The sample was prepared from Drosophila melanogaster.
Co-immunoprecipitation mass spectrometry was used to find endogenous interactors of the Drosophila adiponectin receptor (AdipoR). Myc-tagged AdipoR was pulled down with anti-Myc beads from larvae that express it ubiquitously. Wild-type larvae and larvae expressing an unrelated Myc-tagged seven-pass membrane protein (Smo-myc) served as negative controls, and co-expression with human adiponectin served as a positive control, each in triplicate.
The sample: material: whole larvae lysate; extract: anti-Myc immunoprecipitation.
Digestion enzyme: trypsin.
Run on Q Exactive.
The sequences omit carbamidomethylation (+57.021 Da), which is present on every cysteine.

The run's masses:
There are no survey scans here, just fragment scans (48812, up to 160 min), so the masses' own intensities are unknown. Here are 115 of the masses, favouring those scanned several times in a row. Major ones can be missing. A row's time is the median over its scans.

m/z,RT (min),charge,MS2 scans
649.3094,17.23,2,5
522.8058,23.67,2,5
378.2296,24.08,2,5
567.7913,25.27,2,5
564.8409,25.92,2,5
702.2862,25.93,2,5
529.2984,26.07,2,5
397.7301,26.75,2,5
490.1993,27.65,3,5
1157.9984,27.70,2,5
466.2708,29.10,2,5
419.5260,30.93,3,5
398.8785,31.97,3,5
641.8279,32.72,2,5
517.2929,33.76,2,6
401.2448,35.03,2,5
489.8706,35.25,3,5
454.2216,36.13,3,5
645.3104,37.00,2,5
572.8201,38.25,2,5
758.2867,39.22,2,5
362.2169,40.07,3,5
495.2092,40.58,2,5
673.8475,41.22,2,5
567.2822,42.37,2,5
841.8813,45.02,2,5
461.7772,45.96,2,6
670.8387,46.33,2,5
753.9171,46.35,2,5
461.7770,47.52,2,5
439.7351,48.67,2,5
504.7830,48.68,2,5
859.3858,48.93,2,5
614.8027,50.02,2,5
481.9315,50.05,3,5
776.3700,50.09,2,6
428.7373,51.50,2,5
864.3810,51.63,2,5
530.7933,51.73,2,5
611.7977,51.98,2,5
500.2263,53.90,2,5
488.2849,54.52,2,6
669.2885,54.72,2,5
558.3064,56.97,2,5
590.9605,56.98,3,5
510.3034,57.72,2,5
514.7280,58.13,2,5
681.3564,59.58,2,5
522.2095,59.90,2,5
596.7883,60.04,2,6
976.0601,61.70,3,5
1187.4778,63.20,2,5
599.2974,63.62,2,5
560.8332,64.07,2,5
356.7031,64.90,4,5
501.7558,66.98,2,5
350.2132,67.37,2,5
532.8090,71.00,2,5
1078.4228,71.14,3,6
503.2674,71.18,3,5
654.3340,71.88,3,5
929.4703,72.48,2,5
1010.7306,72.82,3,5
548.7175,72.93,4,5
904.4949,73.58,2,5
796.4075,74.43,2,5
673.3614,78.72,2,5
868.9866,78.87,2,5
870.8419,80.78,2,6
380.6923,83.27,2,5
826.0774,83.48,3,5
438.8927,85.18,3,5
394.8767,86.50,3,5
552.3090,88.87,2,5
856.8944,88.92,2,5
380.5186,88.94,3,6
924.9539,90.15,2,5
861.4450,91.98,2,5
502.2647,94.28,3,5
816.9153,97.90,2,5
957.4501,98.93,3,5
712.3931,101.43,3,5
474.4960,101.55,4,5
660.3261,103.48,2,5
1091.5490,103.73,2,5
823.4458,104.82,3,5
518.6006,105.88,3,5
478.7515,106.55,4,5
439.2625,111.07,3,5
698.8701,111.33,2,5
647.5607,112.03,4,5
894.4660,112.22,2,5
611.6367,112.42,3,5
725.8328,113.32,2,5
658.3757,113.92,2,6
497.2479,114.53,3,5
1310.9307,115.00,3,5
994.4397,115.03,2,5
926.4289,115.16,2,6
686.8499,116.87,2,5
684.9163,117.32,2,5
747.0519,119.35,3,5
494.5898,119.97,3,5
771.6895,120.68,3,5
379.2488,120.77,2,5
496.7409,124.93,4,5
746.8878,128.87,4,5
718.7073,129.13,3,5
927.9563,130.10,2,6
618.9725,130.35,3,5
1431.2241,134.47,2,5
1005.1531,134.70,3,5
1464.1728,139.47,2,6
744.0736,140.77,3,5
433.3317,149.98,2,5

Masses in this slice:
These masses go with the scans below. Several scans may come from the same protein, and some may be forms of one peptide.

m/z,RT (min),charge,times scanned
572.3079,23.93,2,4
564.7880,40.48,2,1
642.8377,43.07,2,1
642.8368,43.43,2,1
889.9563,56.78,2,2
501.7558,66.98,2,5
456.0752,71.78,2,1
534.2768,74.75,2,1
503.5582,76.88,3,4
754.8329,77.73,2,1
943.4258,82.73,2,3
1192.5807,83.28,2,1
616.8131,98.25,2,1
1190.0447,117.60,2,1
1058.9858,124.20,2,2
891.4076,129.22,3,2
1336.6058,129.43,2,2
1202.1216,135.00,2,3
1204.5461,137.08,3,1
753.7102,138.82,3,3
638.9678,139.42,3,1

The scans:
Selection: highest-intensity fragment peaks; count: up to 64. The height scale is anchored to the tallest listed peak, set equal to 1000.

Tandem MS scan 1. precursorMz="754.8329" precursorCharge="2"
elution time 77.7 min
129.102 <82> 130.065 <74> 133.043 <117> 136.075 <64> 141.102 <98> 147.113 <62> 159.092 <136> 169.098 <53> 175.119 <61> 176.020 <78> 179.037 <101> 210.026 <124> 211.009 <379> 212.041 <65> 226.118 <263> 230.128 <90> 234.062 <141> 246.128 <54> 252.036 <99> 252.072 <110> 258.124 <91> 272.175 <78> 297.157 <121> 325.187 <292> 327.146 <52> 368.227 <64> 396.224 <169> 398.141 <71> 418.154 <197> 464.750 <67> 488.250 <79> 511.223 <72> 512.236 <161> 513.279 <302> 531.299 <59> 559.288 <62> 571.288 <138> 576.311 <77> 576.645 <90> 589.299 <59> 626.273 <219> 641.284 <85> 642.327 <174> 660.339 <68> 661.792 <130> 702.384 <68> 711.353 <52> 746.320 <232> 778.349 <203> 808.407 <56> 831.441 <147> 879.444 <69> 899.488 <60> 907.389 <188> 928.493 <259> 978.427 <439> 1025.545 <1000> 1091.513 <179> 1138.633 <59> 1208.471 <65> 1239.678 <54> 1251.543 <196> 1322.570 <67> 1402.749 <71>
Peaks accounted for: imm C(cam) (133.04); imm Y (136.08); imm W (159.09); y1 (175.12); a2 (230.13); b2 (258.12); b3 (418.15); y10++ (626.27); y5 (641.28); y11++ (661.79); parent-NH3++ (746.32); y6 (778.35); y7 (907.39); y8 (978.43); y9 (1091.51); y10 (1251.54); y11 (1322.57)
First choice: WACIAEHESSYR
Est. probability: 99%

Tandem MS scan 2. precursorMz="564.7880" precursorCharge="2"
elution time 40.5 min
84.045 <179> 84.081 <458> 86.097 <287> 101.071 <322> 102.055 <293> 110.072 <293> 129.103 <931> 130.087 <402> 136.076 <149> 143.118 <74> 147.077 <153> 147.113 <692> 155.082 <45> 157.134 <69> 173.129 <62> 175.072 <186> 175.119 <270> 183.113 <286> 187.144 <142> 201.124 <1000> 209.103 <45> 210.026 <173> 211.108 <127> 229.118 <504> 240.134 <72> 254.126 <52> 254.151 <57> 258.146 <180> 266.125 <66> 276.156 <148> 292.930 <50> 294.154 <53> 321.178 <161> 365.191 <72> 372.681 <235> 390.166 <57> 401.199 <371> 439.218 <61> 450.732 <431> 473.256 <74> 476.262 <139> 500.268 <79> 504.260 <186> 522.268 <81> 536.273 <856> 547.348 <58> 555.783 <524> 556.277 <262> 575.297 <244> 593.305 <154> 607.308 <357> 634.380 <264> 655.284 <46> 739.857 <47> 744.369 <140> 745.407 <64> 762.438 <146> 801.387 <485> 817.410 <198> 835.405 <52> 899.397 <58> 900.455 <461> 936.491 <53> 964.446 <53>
Peaks accounted for: imm E-H2O (84.05); imm K-NH3 (84.08); a1 (102.06); imm H (110.07); y1-H2O (129.10); y1-NH3 (130.09); imm Y (136.08); y1 (147.11); a2 (201.12); int(HA) (209.10); b2-H2O (211.11); b2 (229.12); y2-H2O (258.15); int(GHA) (266.13); y2 (276.16); int(VGH) (294.15); int(VGHA) (365.19); int(PYE) (390.17); y7++ (401.20); y3 (439.22); y8++ (450.73); y9++ (500.27); b5-H2O (504.26); b5 (522.27); y4 (536.27); parent-H2O++ (555.78); parent-NH3++ (556.28); b6-H2O (575.30); b6 (593.31); y5 (607.31); y6 (744.37); y7 (801.39); b8-H2O (835.41); y8 (900.46); b9-H2O (964.45)
First choice: EVVGHAPYEK
Est. probability: 99%

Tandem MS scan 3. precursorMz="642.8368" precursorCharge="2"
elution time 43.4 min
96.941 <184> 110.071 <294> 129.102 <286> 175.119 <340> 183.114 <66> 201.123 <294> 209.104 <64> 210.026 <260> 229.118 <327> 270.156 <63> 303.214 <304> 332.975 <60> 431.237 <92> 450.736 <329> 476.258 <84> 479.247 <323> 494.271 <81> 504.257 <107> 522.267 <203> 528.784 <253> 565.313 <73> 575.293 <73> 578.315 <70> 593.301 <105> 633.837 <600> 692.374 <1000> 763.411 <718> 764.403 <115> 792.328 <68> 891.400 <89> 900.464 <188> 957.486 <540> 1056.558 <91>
Relative to scan 2, the neutral mass is about 156.10 Da heavier. The peaks in common include scan 2's b2, b5 and b6. Moved by the same mass: scan 2's y1 to 303.21 (y2 here), y4 to 692.37 (y5 here), y5 to 763.41 (y6 here), y6 to 900.46 (y7 here), y7 to 957.49 (y8 here).
Peaks accounted for: imm H (110.07); y1 (175.12); a2 (201.12); int(HA) (209.10); b2 (229.12); y2 (303.21); y7++ (450.74); y8++ (479.25); a5 (494.27); b5-H2O (504.26); b5 (522.27); y9++ (528.78); a6 (565.31); b6-H2O (575.29); y10++ (578.32); b6 (593.30); parent-H2O++ (633.84); y5 (692.37); y6 (763.41); y7 (900.46); y8 (957.49); y9 (1056.56)
First choice: EVVGHAPYEKR
Est. probability: 99%

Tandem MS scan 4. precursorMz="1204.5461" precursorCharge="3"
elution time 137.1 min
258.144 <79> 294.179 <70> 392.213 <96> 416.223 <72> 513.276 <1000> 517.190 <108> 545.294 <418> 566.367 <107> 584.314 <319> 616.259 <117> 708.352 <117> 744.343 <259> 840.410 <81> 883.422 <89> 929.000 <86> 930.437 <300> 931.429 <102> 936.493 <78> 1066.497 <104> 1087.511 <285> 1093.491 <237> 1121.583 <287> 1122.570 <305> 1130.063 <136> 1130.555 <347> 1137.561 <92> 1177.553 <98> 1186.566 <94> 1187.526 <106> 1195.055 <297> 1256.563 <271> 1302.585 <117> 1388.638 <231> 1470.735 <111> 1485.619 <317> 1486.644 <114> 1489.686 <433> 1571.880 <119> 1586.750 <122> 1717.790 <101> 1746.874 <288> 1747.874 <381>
Peaks accounted for: b3 (258.14); y4 (416.22); y5 (513.28); y6 (584.31); y7 (744.34); y9 (1093.49); y10 (1256.56); y12 (1485.62)
First choice: TGVVGPENYNGSNDYGIFQINDYYWCAPPSGR via the M+1 peak
Est. probability: 45%
Not ruled out: TGVVGPENYNGSNDYGIFQINN(+0.98)YYWCAPPSGR via the M+1 peak (confidence 20%); TGVVGPENYNGSNDYGIFQIN(+0.98)NYYWCAPPSGR via the M+1 peak (confidence 15%); TGVVGPENYNGSNDYGIFQINNYYWCAPPSGR via the M+2 peak (confidence 5%)

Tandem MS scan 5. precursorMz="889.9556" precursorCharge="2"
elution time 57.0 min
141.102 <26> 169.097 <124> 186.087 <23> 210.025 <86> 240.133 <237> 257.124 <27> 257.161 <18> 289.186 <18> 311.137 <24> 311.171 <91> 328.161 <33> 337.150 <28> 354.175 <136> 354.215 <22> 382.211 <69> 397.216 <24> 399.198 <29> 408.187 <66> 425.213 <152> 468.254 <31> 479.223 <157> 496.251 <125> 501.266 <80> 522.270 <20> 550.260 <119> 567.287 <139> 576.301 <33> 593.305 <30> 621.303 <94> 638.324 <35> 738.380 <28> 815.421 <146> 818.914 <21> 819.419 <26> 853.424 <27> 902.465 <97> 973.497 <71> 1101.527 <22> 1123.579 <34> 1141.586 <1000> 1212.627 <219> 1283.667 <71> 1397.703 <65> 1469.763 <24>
Peaks accounted for: int(AP-CO) (141.10); int(AP) (169.10); int(AN) (186.09); b3 (240.13); int(AAN) (257.12); y3 (289.19); b4 (311.17); int(AANA) (328.16); int(PAAN) (354.18); a5 (354.22); b5 (382.21); int(PAANA) (425.21); a6 (468.25); b6-NH3 (479.22); b6 (496.25); b7-NH3 (550.26); b7 (567.29); y6 (576.30); b8-NH3 (621.30); b8 (638.32); y9 (815.42); y19++ (818.91); y19++ isotope (819.42); y10 (902.47); y11 (973.50); y13-H2O (1123.58); y13 (1141.59); y14 (1212.63); y15 (1283.67); y16 (1397.70)
First choice: AAPAANAAPAASPAATADAAK
Est. probability: 99%

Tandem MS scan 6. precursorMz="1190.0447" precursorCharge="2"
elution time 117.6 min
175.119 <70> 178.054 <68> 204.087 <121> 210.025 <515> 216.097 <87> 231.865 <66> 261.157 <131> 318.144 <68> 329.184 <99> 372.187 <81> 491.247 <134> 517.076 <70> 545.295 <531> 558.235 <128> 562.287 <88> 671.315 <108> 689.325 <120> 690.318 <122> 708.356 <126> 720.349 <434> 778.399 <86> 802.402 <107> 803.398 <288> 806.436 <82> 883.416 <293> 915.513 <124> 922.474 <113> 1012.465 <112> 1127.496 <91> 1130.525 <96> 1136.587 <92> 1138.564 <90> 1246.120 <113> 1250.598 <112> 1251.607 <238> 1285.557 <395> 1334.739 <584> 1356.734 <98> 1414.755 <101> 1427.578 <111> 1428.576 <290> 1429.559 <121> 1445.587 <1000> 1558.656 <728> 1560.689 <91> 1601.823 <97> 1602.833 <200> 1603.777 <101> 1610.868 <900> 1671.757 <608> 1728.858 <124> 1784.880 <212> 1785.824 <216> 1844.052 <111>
Peaks accounted for: b3 (216.10); y2 (261.16); int(NTL) (329.18); y3-H2O (372.19); y4 (491.25); y5 (562.29); b7-H2O (689.33); b7-NH3 (690.32); y7 (720.35); b8-H2O (802.40); b8-NH3 (803.40); y8 (883.42); y9 (1012.47); y10 (1127.50); b12 (1251.61); y12 (1285.56); y13-H2O (1427.58); y13-NH3 (1428.58); y13 (1445.59); y14 (1558.66); y15 (1671.76)
First choice: SAGYNTLLICGTDEYGTATENK via the M+1 peak
Est. probability: 99%

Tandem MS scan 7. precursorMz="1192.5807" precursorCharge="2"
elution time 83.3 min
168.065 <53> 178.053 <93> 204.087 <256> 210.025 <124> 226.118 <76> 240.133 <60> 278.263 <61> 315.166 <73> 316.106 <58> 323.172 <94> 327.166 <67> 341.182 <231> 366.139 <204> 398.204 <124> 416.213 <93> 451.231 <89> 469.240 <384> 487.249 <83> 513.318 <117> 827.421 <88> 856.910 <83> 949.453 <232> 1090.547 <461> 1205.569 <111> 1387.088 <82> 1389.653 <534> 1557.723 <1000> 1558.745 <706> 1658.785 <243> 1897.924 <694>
Peaks accounted for: int(AAP) (240.13); int(QSV) (315.17); b4-H2O (327.17); int(PAAT) (341.18); b5-H2O (398.20); b5 (416.21); b6-H2O (469.24); b6 (487.25); b10 (827.42); y17-NH3++ (856.91); y19++ (949.45); y10 (1090.55); y11 (1205.57); y13 (1389.65); y15 (1557.72); y16 (1658.79); y19 (1897.92)
First choice: TATAAAPAATPAPSN(+0.98)GSQSVQDLEK
Est. probability: 90%

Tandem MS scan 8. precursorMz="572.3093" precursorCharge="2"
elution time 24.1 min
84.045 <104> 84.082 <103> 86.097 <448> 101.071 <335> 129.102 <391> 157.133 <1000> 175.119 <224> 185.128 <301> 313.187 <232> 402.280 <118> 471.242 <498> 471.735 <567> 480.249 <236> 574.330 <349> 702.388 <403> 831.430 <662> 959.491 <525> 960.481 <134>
Peaks accounted for: imm E-H2O (84.05); imm K-NH3 (84.08); imm L/I (86.10); imm Q (101.07); a2 (157.13); y1 (175.12); b2 (185.13); b3 (313.19); y3 (402.28); y8-H2O++ (471.24); y8-NH3++ (471.74); y8++ (480.25); y5 (574.33); y6 (702.39); y7 (831.43); y8 (959.49)
First choice: AIQEQGDKVR
Est. probability: 99%

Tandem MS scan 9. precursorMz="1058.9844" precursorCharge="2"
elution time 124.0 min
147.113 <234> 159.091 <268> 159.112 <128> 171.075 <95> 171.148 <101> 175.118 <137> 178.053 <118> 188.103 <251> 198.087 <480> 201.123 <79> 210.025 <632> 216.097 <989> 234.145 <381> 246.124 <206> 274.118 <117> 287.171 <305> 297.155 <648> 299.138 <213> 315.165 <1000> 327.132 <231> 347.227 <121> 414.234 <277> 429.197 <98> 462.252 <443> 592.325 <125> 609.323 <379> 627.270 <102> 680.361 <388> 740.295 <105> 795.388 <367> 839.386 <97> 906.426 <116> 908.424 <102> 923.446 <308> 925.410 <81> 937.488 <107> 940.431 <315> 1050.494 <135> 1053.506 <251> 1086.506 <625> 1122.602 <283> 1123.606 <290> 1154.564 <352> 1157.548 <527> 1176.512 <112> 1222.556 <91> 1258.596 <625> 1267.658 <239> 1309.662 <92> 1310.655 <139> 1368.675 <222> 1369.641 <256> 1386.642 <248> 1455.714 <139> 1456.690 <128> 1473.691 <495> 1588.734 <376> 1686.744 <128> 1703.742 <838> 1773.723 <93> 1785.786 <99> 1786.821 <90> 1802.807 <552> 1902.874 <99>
Peaks accounted for: y1 (147.11); a2 (188.10); b2-H2O (198.09); int(TV) (201.12); b2 (216.10); y2 (234.15); a3 (287.17); b3-H2O (297.16); b3 (315.17); y3 (347.23); b4 (414.23); int(VVDD) (429.20); y4 (462.25); y5 (609.32); y6 (680.36); y7 (795.39); y8-NH3 (906.43); y8 (923.45); y9 (1086.51); y10 (1157.55); b11-H2O (1176.51); y11 (1258.60); y12 (1386.64); y13 (1473.69); y15 (1703.74); y16-NH3 (1785.79); y16 (1802.81)
First choice: NTVVDDSQTAYQDAFDISK
Est. probability: 99%

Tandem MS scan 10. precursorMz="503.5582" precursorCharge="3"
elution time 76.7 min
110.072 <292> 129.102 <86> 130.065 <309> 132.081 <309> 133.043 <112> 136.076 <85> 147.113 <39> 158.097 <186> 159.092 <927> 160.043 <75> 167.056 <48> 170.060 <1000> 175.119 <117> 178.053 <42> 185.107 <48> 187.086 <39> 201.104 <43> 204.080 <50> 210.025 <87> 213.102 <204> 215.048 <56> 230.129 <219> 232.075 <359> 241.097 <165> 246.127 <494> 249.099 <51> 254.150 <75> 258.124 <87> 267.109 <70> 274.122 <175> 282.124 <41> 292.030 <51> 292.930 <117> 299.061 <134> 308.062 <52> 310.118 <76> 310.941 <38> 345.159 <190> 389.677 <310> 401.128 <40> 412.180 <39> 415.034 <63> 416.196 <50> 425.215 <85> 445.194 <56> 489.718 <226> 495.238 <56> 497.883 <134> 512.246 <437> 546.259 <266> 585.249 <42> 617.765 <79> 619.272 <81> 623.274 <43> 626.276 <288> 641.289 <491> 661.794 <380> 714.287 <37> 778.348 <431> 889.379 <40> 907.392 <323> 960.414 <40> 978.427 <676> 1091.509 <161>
Same neutral mass as scan 1, in a different charge state. Shared peaks include scan 1's y1, y5, y6, y7, y8, y9, y10++ and y11++.
Peaks accounted for: imm H (110.07); imm C(cam) (133.04); imm Y (136.08); imm W (159.09); y1 (175.12); int(AC-CO) (204.08); a2 (230.13); int(AC) (232.08); int(CI-CO) (246.13); int(EH-H2O) (249.10); b2 (258.12); int(EH) (267.11); int(CI) (274.12); int(ACI) (345.16); y6++ (389.68); int(ACIA) (416.20); y3 (425.22); y7-H2O++ (445.19); y8++ (489.72); parent-NH3+++ (497.88); y4 (512.25); y9++ (546.26); y10-NH3++ (617.77); y5-H2O (623.27); y10++ (626.28); y5 (641.29); y11++ (661.79); y6 (778.35); y7-H2O (889.38); y7 (907.39); y8-H2O (960.41); y8 (978.43); y9 (1091.51)
First choice: WACIAEHESSYR
Est. probability: 99%

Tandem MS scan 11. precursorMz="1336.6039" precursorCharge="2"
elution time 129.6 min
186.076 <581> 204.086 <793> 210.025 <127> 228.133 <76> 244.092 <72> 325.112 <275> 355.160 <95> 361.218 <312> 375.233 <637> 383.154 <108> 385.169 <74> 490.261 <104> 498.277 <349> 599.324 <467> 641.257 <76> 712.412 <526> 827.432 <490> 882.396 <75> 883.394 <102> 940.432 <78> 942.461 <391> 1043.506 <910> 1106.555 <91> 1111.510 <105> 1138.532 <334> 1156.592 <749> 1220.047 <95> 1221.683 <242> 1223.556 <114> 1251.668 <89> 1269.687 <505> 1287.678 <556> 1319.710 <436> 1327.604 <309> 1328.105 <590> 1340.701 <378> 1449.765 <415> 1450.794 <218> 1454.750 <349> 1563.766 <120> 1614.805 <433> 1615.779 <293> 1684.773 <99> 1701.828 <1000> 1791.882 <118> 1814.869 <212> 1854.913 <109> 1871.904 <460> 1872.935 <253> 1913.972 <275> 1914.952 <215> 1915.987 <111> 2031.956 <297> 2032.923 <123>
Peaks accounted for: int(NE) (244.09); y3 (361.22); y4 (498.28); y5 (599.32); b5 (641.26); y6 (712.41); y7 (827.43); y8 (942.46); y9 (1043.51); y10 (1156.59); y11-H2O (1251.67); y11 (1269.69); parent-H2O++ (1327.60); parent-NH3++ (1328.11); y12 (1340.70); y13 (1454.75); y14 (1614.81); y15-NH3 (1684.77); y15 (1701.83); y17-NH3 (1854.91); y17 (1871.90); y18 (2031.96)
First choice: FSYNECGLSCNALLTDDITHSVR
Est. probability: 99%

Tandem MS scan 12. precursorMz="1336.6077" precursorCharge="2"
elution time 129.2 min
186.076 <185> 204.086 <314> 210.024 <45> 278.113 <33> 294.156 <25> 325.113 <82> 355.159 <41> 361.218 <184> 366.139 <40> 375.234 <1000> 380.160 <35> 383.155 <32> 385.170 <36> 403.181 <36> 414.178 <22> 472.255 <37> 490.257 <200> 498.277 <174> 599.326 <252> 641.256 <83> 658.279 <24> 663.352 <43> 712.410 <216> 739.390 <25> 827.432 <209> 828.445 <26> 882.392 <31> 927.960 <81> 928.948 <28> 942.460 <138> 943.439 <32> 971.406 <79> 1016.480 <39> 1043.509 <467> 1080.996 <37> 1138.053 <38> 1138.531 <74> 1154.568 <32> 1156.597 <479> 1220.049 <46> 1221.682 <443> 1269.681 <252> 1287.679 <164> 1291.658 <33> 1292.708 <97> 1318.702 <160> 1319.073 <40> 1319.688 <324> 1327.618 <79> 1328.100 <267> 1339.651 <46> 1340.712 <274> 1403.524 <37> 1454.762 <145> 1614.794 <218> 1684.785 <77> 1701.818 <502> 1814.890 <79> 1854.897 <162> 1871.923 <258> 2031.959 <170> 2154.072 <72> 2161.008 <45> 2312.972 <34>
The same precursor as scan 11 and at about the same time. The peaks in common include scan 11's y10, y11, y12, y13, y14, y15, y17 and y18.
Peaks accounted for: int(YN) (278.11); y3 (361.22); b3-H2O (380.16); y4 (498.28); y5 (599.33); b5 (641.26); y6 (712.41); y7 (827.43); y17-NH3++ (927.96); y8 (942.46); b8 (971.41); y18++ (1016.48); y9 (1043.51); y19++ (1081.00); y10 (1156.60); y11 (1269.68); parent-H2O++ (1327.62); parent-NH3++ (1328.10); y12 (1340.71); b12 (1403.52); y13 (1454.76); y14 (1614.79); y15-NH3 (1684.79); y15 (1701.82); y16 (1814.89); y17-NH3 (1854.90); y17 (1871.92); y18 (2031.96); y19 (2161.01)
First choice: FSYNECGLSCNALLTDDITHSVR
Est. probability: 99%

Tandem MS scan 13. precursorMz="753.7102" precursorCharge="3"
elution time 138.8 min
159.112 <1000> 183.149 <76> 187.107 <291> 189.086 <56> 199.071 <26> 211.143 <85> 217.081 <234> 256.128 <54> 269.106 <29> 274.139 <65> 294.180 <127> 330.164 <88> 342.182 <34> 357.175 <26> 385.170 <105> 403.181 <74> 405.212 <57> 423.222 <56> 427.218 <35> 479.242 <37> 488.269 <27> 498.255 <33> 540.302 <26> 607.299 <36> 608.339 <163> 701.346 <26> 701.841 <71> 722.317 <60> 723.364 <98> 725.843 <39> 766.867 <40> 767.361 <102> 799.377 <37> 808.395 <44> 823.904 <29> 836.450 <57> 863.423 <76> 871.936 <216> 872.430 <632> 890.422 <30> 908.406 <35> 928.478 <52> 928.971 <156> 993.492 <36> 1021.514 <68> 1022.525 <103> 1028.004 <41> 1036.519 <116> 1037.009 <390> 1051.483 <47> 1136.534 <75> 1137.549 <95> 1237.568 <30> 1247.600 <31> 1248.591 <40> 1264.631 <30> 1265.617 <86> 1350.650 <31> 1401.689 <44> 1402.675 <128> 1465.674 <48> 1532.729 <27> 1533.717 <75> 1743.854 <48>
Peaks accounted for: none
First choice: no reliable match

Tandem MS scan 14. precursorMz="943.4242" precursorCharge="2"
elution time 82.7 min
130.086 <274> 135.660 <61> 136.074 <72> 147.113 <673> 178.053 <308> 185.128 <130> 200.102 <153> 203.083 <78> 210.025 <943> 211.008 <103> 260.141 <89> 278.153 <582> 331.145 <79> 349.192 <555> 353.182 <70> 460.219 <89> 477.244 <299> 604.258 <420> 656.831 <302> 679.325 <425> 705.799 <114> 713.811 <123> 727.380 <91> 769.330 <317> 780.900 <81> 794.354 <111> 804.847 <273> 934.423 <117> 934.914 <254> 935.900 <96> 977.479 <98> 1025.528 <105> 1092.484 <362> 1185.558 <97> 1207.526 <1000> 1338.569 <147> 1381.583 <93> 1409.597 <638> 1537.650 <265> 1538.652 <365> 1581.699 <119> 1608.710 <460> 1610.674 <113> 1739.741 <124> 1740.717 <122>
Peaks accounted for: y1-NH3 (130.09); imm Y (136.07); y1 (147.11); b2 (185.13); int(AQ) (200.10); int(MA) (203.08); y2-H2O (260.14); y2 (278.15); int(MAQ) (331.15); y3 (349.19); y4-NH3 (460.22); y4 (477.24); b10++ (604.26); y6 (679.33); y12-H2O++ (713.81); b13++ (769.33); y7 (794.35); b14++ (804.85); parent-H2O++ (934.42); parent-NH3++ (934.91); b8 (977.48); b9 (1092.48); b10 (1207.53); b11 (1338.57); b12 (1409.60); b13 (1537.65); b13 isotope (1538.65); b14 (1608.71); b15 (1739.74)
First choice: LAEQSERYDDMAQAMK
Est. probability: 99%

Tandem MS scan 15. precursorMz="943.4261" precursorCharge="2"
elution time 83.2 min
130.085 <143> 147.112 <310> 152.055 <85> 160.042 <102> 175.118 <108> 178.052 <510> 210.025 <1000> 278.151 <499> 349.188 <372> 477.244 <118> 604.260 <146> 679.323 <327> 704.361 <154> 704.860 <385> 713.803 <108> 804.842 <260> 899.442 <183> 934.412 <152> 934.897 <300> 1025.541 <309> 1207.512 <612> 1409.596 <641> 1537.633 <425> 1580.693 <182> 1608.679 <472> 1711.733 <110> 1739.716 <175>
The same precursor as scan 14 and at about the same time. Recurring here: that scan's b14, b14++, b15, y1, y2, y3, y4 and y6.
Peaks accounted for: y1-NH3 (130.09); y1 (147.11); y2 (278.15); y3 (349.19); y4 (477.24); b10++ (604.26); y6 (679.32); y12-H2O++ (713.80); b14++ (804.84); parent-H2O++ (934.41); parent-NH3++ (934.90); b10 (1207.51); b12 (1409.60); b13 (1537.63); a14 (1580.69); b14 (1608.68); a15 (1711.73); b15 (1739.72)
First choice: LAEQSERYDDMAQAMK
Est. probability: 90%

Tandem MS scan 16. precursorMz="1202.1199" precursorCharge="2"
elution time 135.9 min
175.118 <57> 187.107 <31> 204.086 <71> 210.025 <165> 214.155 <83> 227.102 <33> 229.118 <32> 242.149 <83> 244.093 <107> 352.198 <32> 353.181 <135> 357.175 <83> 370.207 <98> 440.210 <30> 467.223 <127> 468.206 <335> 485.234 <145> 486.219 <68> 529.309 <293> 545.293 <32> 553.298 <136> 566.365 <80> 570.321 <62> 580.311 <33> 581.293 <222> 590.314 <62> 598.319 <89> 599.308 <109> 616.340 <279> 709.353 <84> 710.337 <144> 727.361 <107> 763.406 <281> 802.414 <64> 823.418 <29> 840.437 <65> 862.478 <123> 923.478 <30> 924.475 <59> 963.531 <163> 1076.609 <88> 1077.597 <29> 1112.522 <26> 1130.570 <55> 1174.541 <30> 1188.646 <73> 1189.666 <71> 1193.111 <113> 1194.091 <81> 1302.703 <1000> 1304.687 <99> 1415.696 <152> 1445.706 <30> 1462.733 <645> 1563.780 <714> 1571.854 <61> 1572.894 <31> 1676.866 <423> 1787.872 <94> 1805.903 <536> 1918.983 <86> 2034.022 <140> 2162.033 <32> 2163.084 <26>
Peaks accounted for: y1 (175.12); a2 (214.16); int(PE) (227.10); int(DI) (229.12); b2 (242.15); int(QD) (244.09); b3-H2O (352.20); b3-NH3 (353.18); int(LQD) (357.18); b3 (370.21); b4-H2O (467.22); b4-NH3 (468.21); b4 (485.23); int(QDIE) (486.22); y5 (529.31); a5 (570.32); b5-H2O (580.31); b5-NH3 (581.29); b5 (598.32); y6-NH3 (599.31); y6 (616.34); b6-H2O (709.35); b6-NH3 (710.34); b6 (727.36); y7 (763.41); b7-NH3 (823.42); b7 (840.44); y8 (862.48); b8-H2O (923.48); b8-NH3 (924.48); y9 (963.53); y10 (1076.61); parent-H2O++ (1193.11); y12 (1302.70); y13-NH3 (1445.71); y13 (1462.73); y14 (1563.78); y15 (1676.87); b15 (1787.87); y16 (1805.90); y17 (1918.98); y18 (2034.02)
First choice: QLQDIELTCPELTVFSPSLGR
Est. probability: 99%

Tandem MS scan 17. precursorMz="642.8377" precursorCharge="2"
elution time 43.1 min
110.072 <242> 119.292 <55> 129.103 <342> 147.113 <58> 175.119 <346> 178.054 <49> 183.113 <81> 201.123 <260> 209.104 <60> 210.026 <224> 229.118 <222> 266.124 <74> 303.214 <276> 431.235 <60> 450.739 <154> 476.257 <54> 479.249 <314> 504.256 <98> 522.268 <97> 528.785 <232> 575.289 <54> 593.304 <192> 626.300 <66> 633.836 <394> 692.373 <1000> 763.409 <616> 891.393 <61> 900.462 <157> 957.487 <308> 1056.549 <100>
The same precursor as scan 3 and at about the same time. Shared peaks include scan 3's y5, y6, y7, y7++, y8, y8++, y9 and y9++.
Peaks accounted for: imm H (110.07); y1 (175.12); a2 (201.12); int(HA) (209.10); b2 (229.12); int(GHA) (266.12); y2 (303.21); y7++ (450.74); y8++ (479.25); b5-H2O (504.26); b5 (522.27); y9++ (528.79); b6-H2O (575.29); b6 (593.30); parent-H2O++ (633.84); y5 (692.37); y6 (763.41); y7 (900.46); y8 (957.49); y9 (1056.55)
First choice: EVVGHAPYEKR
Est. probability: 99%

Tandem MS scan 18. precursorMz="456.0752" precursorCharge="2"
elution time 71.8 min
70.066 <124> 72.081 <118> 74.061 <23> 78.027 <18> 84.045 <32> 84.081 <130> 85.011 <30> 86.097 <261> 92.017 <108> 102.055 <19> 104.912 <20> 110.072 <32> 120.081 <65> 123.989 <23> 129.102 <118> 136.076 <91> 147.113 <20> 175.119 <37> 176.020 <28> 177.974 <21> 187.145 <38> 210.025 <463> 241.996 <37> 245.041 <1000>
Peaks accounted for: none
First choice: unassigned

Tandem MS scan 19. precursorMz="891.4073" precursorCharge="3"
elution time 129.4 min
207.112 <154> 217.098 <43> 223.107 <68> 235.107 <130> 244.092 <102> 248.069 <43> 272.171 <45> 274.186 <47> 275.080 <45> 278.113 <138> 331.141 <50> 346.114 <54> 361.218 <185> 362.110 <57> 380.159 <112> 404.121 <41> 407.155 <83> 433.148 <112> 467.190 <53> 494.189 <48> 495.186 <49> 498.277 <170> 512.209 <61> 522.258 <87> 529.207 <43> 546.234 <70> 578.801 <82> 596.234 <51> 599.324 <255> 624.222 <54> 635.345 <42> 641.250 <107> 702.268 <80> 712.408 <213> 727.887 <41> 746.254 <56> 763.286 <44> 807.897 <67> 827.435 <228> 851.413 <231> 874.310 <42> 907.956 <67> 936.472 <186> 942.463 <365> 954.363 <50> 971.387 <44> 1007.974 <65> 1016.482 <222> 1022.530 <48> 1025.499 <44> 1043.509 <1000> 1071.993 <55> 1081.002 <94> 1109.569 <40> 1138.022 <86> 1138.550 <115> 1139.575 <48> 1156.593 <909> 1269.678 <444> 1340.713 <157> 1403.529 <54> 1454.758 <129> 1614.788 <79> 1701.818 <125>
Same neutral mass as scan 12, in a different charge state and at about the same time. Shared peaks include scan 12's y10, y11, y12, y13, y14, y15, y18++ and y19++.
Peaks accounted for: a2 (207.11); b2-H2O (217.10); b2 (235.11); int(NE) (244.09); int(SC) (248.07); y2 (274.19); int(CN) (275.08); int(YN) (278.11); int(CGL) (331.14); int(CNA) (346.11); y3 (361.22); int(SCN) (362.11); b3-H2O (380.16); int(NEC) (404.12); int(YNE) (407.16); int(SCNA) (433.15); int(SYNE) (494.19); b4-NH3 (495.19); y4 (498.28); b4 (512.21); y9++ (522.26); y10++ (578.80); y5 (599.32); b5-NH3 (624.22); y11++ (635.35); b5 (641.25); y6 (712.41); y13++ (727.89); y14++ (807.90); y7 (827.44); y15++ (851.41); y16++ (907.96); y17++ (936.47); y8 (942.46); b8-NH3 (954.36); b8 (971.39); y18-NH3++ (1007.97); y18++ (1016.48); y9-H2O (1025.50); y9 (1043.51); y19-H2O++ (1071.99); y19++ (1081.00); y20++ (1138.02); y10-NH3 (1139.58); y10 (1156.59); y11 (1269.68); y12 (1340.71); b12 (1403.53); y13 (1454.76); y14 (1614.79); y15 (1701.82)
First choice: FSYNECGLSCNALLTDDITHSVR
Est. probability: 99%

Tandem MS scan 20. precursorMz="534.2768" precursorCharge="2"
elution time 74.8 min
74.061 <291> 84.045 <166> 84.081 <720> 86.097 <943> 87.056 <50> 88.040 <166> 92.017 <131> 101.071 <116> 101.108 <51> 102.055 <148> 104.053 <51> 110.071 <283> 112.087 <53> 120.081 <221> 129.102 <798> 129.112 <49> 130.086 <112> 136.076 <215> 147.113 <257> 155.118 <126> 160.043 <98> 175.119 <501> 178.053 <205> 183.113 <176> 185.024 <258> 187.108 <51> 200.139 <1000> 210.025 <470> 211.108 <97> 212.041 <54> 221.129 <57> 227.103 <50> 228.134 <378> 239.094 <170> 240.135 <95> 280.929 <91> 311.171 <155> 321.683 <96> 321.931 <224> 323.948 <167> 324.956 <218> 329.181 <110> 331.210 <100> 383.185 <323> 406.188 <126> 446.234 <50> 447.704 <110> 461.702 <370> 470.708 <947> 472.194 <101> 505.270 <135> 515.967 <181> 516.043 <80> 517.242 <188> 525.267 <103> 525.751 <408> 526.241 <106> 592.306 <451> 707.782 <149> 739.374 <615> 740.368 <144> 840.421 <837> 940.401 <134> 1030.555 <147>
Peaks accounted for: imm T (74.06); imm L/I (86.10); a1 (87.06); imm R-NH3 (112.09); imm F (120.08); imm R (129.11); y1 (175.12); a2 (200.14); b2-NH3 (211.11); b2 (228.13); b3-H2O (311.17); b3 (329.18); y3 (331.21); y5 (505.27); parent-H2O++ (525.27); y6 (592.31); y7 (739.37); y8 (840.42)
First choice: NLTFSSSGVR
Est. probability: 99%

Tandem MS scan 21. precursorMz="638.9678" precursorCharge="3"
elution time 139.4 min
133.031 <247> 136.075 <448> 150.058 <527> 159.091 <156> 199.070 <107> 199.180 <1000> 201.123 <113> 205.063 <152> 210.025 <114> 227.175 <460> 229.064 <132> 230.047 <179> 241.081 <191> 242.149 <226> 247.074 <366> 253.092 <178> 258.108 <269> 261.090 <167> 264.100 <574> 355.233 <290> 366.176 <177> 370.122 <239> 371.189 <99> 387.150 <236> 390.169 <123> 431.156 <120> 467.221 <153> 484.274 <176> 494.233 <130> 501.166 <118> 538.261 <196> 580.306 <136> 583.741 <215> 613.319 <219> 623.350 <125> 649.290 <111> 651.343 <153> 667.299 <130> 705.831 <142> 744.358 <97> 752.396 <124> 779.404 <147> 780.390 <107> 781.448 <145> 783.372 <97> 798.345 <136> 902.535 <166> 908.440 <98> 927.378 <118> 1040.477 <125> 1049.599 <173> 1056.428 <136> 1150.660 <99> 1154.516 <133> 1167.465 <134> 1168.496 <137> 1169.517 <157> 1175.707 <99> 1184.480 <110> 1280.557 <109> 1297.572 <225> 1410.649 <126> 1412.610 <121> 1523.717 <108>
Peaks accounted for: y1 (150.06); a2 (199.18); b2 (227.18); y2-NH3 (247.07); y2 (264.10); b3 (355.23); int(LHD) (366.18); int(LQE) (371.19); int(QEE) (387.15); int(TLHD) (467.22); b4 (484.27); int(HDIQ) (494.23); b5 (613.32); b12++ (705.83); b6 (744.36); y10-NH3 (1154.52); b12 (1410.65); b13 (1523.72)
First choice: LLQEEMEATLHDIQNM
Est. probability: 99%

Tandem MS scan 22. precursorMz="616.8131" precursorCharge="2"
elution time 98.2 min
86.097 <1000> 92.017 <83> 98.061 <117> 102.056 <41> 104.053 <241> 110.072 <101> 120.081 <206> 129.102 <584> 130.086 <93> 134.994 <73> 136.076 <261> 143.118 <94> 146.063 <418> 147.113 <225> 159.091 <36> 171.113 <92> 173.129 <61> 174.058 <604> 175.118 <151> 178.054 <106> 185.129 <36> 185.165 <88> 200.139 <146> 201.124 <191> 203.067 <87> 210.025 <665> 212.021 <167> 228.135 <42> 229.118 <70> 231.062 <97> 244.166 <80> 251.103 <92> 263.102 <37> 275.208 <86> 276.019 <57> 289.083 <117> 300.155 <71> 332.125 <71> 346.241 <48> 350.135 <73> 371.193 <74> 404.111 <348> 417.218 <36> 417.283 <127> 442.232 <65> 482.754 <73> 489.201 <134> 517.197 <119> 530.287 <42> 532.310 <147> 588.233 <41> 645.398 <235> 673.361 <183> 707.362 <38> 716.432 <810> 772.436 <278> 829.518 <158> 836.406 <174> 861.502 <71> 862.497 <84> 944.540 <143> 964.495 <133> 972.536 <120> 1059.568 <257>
Peaks accounted for: imm L/I (86.10); imm M (104.05); y1-H2O (129.10); y1-NH3 (130.09); a1 (146.06); y1 (147.11); b1 (174.06); int(IA) (185.13); int(AK) (200.14); int(DI-CO) (201.12); int(DD-CO) (203.07); int(DI) (229.12); int(DD) (231.06); y2 (275.21); b2 (289.08); int(DIA) (300.16); y3 (346.24); int(ALDA) (371.19); b3 (404.11); y4 (417.28); a4 (489.20); b4 (517.20); y10++ (530.29); y5 (532.31); b5 (588.23); y6 (645.40); y7 (716.43); y8 (829.52); y9 (944.54); y10 (1059.57)
First choice: (+42.01)-MDDIALDAAKK
Est. probability: 99%

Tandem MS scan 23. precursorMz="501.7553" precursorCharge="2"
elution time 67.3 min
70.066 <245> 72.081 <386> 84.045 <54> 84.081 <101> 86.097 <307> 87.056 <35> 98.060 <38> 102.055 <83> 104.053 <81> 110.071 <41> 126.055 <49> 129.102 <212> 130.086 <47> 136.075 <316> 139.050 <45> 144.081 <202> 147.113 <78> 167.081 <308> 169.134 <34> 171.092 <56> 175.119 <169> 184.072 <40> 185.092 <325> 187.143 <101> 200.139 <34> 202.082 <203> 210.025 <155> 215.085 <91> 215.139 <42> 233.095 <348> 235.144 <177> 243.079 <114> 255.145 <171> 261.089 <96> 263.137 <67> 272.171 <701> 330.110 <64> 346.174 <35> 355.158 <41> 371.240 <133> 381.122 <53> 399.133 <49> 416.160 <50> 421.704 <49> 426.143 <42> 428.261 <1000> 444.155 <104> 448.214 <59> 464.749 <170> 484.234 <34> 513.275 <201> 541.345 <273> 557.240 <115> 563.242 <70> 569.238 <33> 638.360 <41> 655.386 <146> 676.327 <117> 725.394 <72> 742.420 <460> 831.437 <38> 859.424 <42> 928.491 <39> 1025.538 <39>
Peaks accounted for: imm P (70.07); imm V (72.08); imm E-H2O (84.05); imm L/I (86.10); imm N (87.06); a1 (102.06); imm M (104.05); y1 (175.12); int(SN-H2O) (184.07); int(SN) (202.08); a2 (233.10); b2-H2O (243.08); y2-NH3 (255.15); b2 (261.09); y2 (272.17); b3-H2O (330.11); y3 (371.24); y4 (428.26); b4-H2O (444.16); y5 (541.35); b5-H2O (557.24); y6-NH3 (638.36); y6 (655.39); y7-NH3 (725.39); y7 (742.42)
First choice: EMSNLGVPR
Est. probability: 99%

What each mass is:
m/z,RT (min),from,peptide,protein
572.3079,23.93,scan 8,AIQEQGDKVR,MetRS
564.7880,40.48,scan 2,EVVGHAPYEK,RpL36
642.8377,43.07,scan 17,EVVGHAPYEKR,RpL36
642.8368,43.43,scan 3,EVVGHAPYEKR,RpL36
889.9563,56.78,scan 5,AAPAANAAPAASPAATADAAK,MetRS
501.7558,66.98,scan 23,EMSNLGVPR,LysE (or a close relative)
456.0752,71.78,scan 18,unlabelled,-
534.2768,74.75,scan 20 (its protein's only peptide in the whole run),NLTFSSSGVR,Ppox (rests on one peptide)
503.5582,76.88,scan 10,WACIAEHESSYR,LysE (or a close relative)
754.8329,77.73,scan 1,WACIAEHESSYR,LysE (or a close relative)
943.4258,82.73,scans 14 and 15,LAEQSERYDDMAQAMK,14-3-3zeta
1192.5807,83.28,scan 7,TATAAAPAATPAPSN(+0.98)GSQSVQDLEK,MetRS
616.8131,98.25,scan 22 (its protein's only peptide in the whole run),(+42.01)-MDDIALDAAKK,ribose-5-phosphate isomerase (A9UNB7) (rests on one peptide)
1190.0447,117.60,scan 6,SAGYNTLLICGTDEYGTATENK via the M+1 peak,MetRS
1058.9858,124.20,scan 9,NTVVDDSQTAYQDAFDISK,14-3-3zeta
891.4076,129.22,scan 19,FSYNECGLSCNALLTDDITHSVR,LysE (or a close relative)
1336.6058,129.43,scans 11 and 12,FSYNECGLSCNALLTDDITHSVR,LysE (or a close relative)
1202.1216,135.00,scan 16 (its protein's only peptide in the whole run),QLQDIELTCPELTVFSPSLGR,IP15830p (Q1RL03) (rests on one peptide)
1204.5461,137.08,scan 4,TGVVGPENYNGSNDYGIFQINDYYWCAPPSGR via the M+1 peak (only a guess),-
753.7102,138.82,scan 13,unlabelled,-
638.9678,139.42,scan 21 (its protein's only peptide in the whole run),LLQEEMEATLHDIQNM,Tm1 (or a close relative) (rests on one peptide)

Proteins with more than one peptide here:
- Scans 1, 10, 11, 12, 19 and 23: 3 peptides of Lysozyme E (LysE, P37159). These scans cover residues 29-37, 43-54 and 87-109 of its 140 residues. Each could also come from a close relative.
- Scans 2, 3 and 17: 2 peptides of Large ribosomal subunit protein eL36 (RpL36, P49630). These scans cover residues 56-66 of its 115 residues.
- Scans 5, 6, 7 and 8: 4 peptides of Methionine--tRNA ligase, cytoplasmic (MetRS, A1ZBE9). These scans cover residues 290-311, 873-907 and 942-962 of its 1022 residues.
- Scans 9, 14 and 15: 2 peptides of 14-3-3 protein zeta (14-3-3zeta, P29310). These scans cover residues 15-30 and 142-160 of its 248 residues.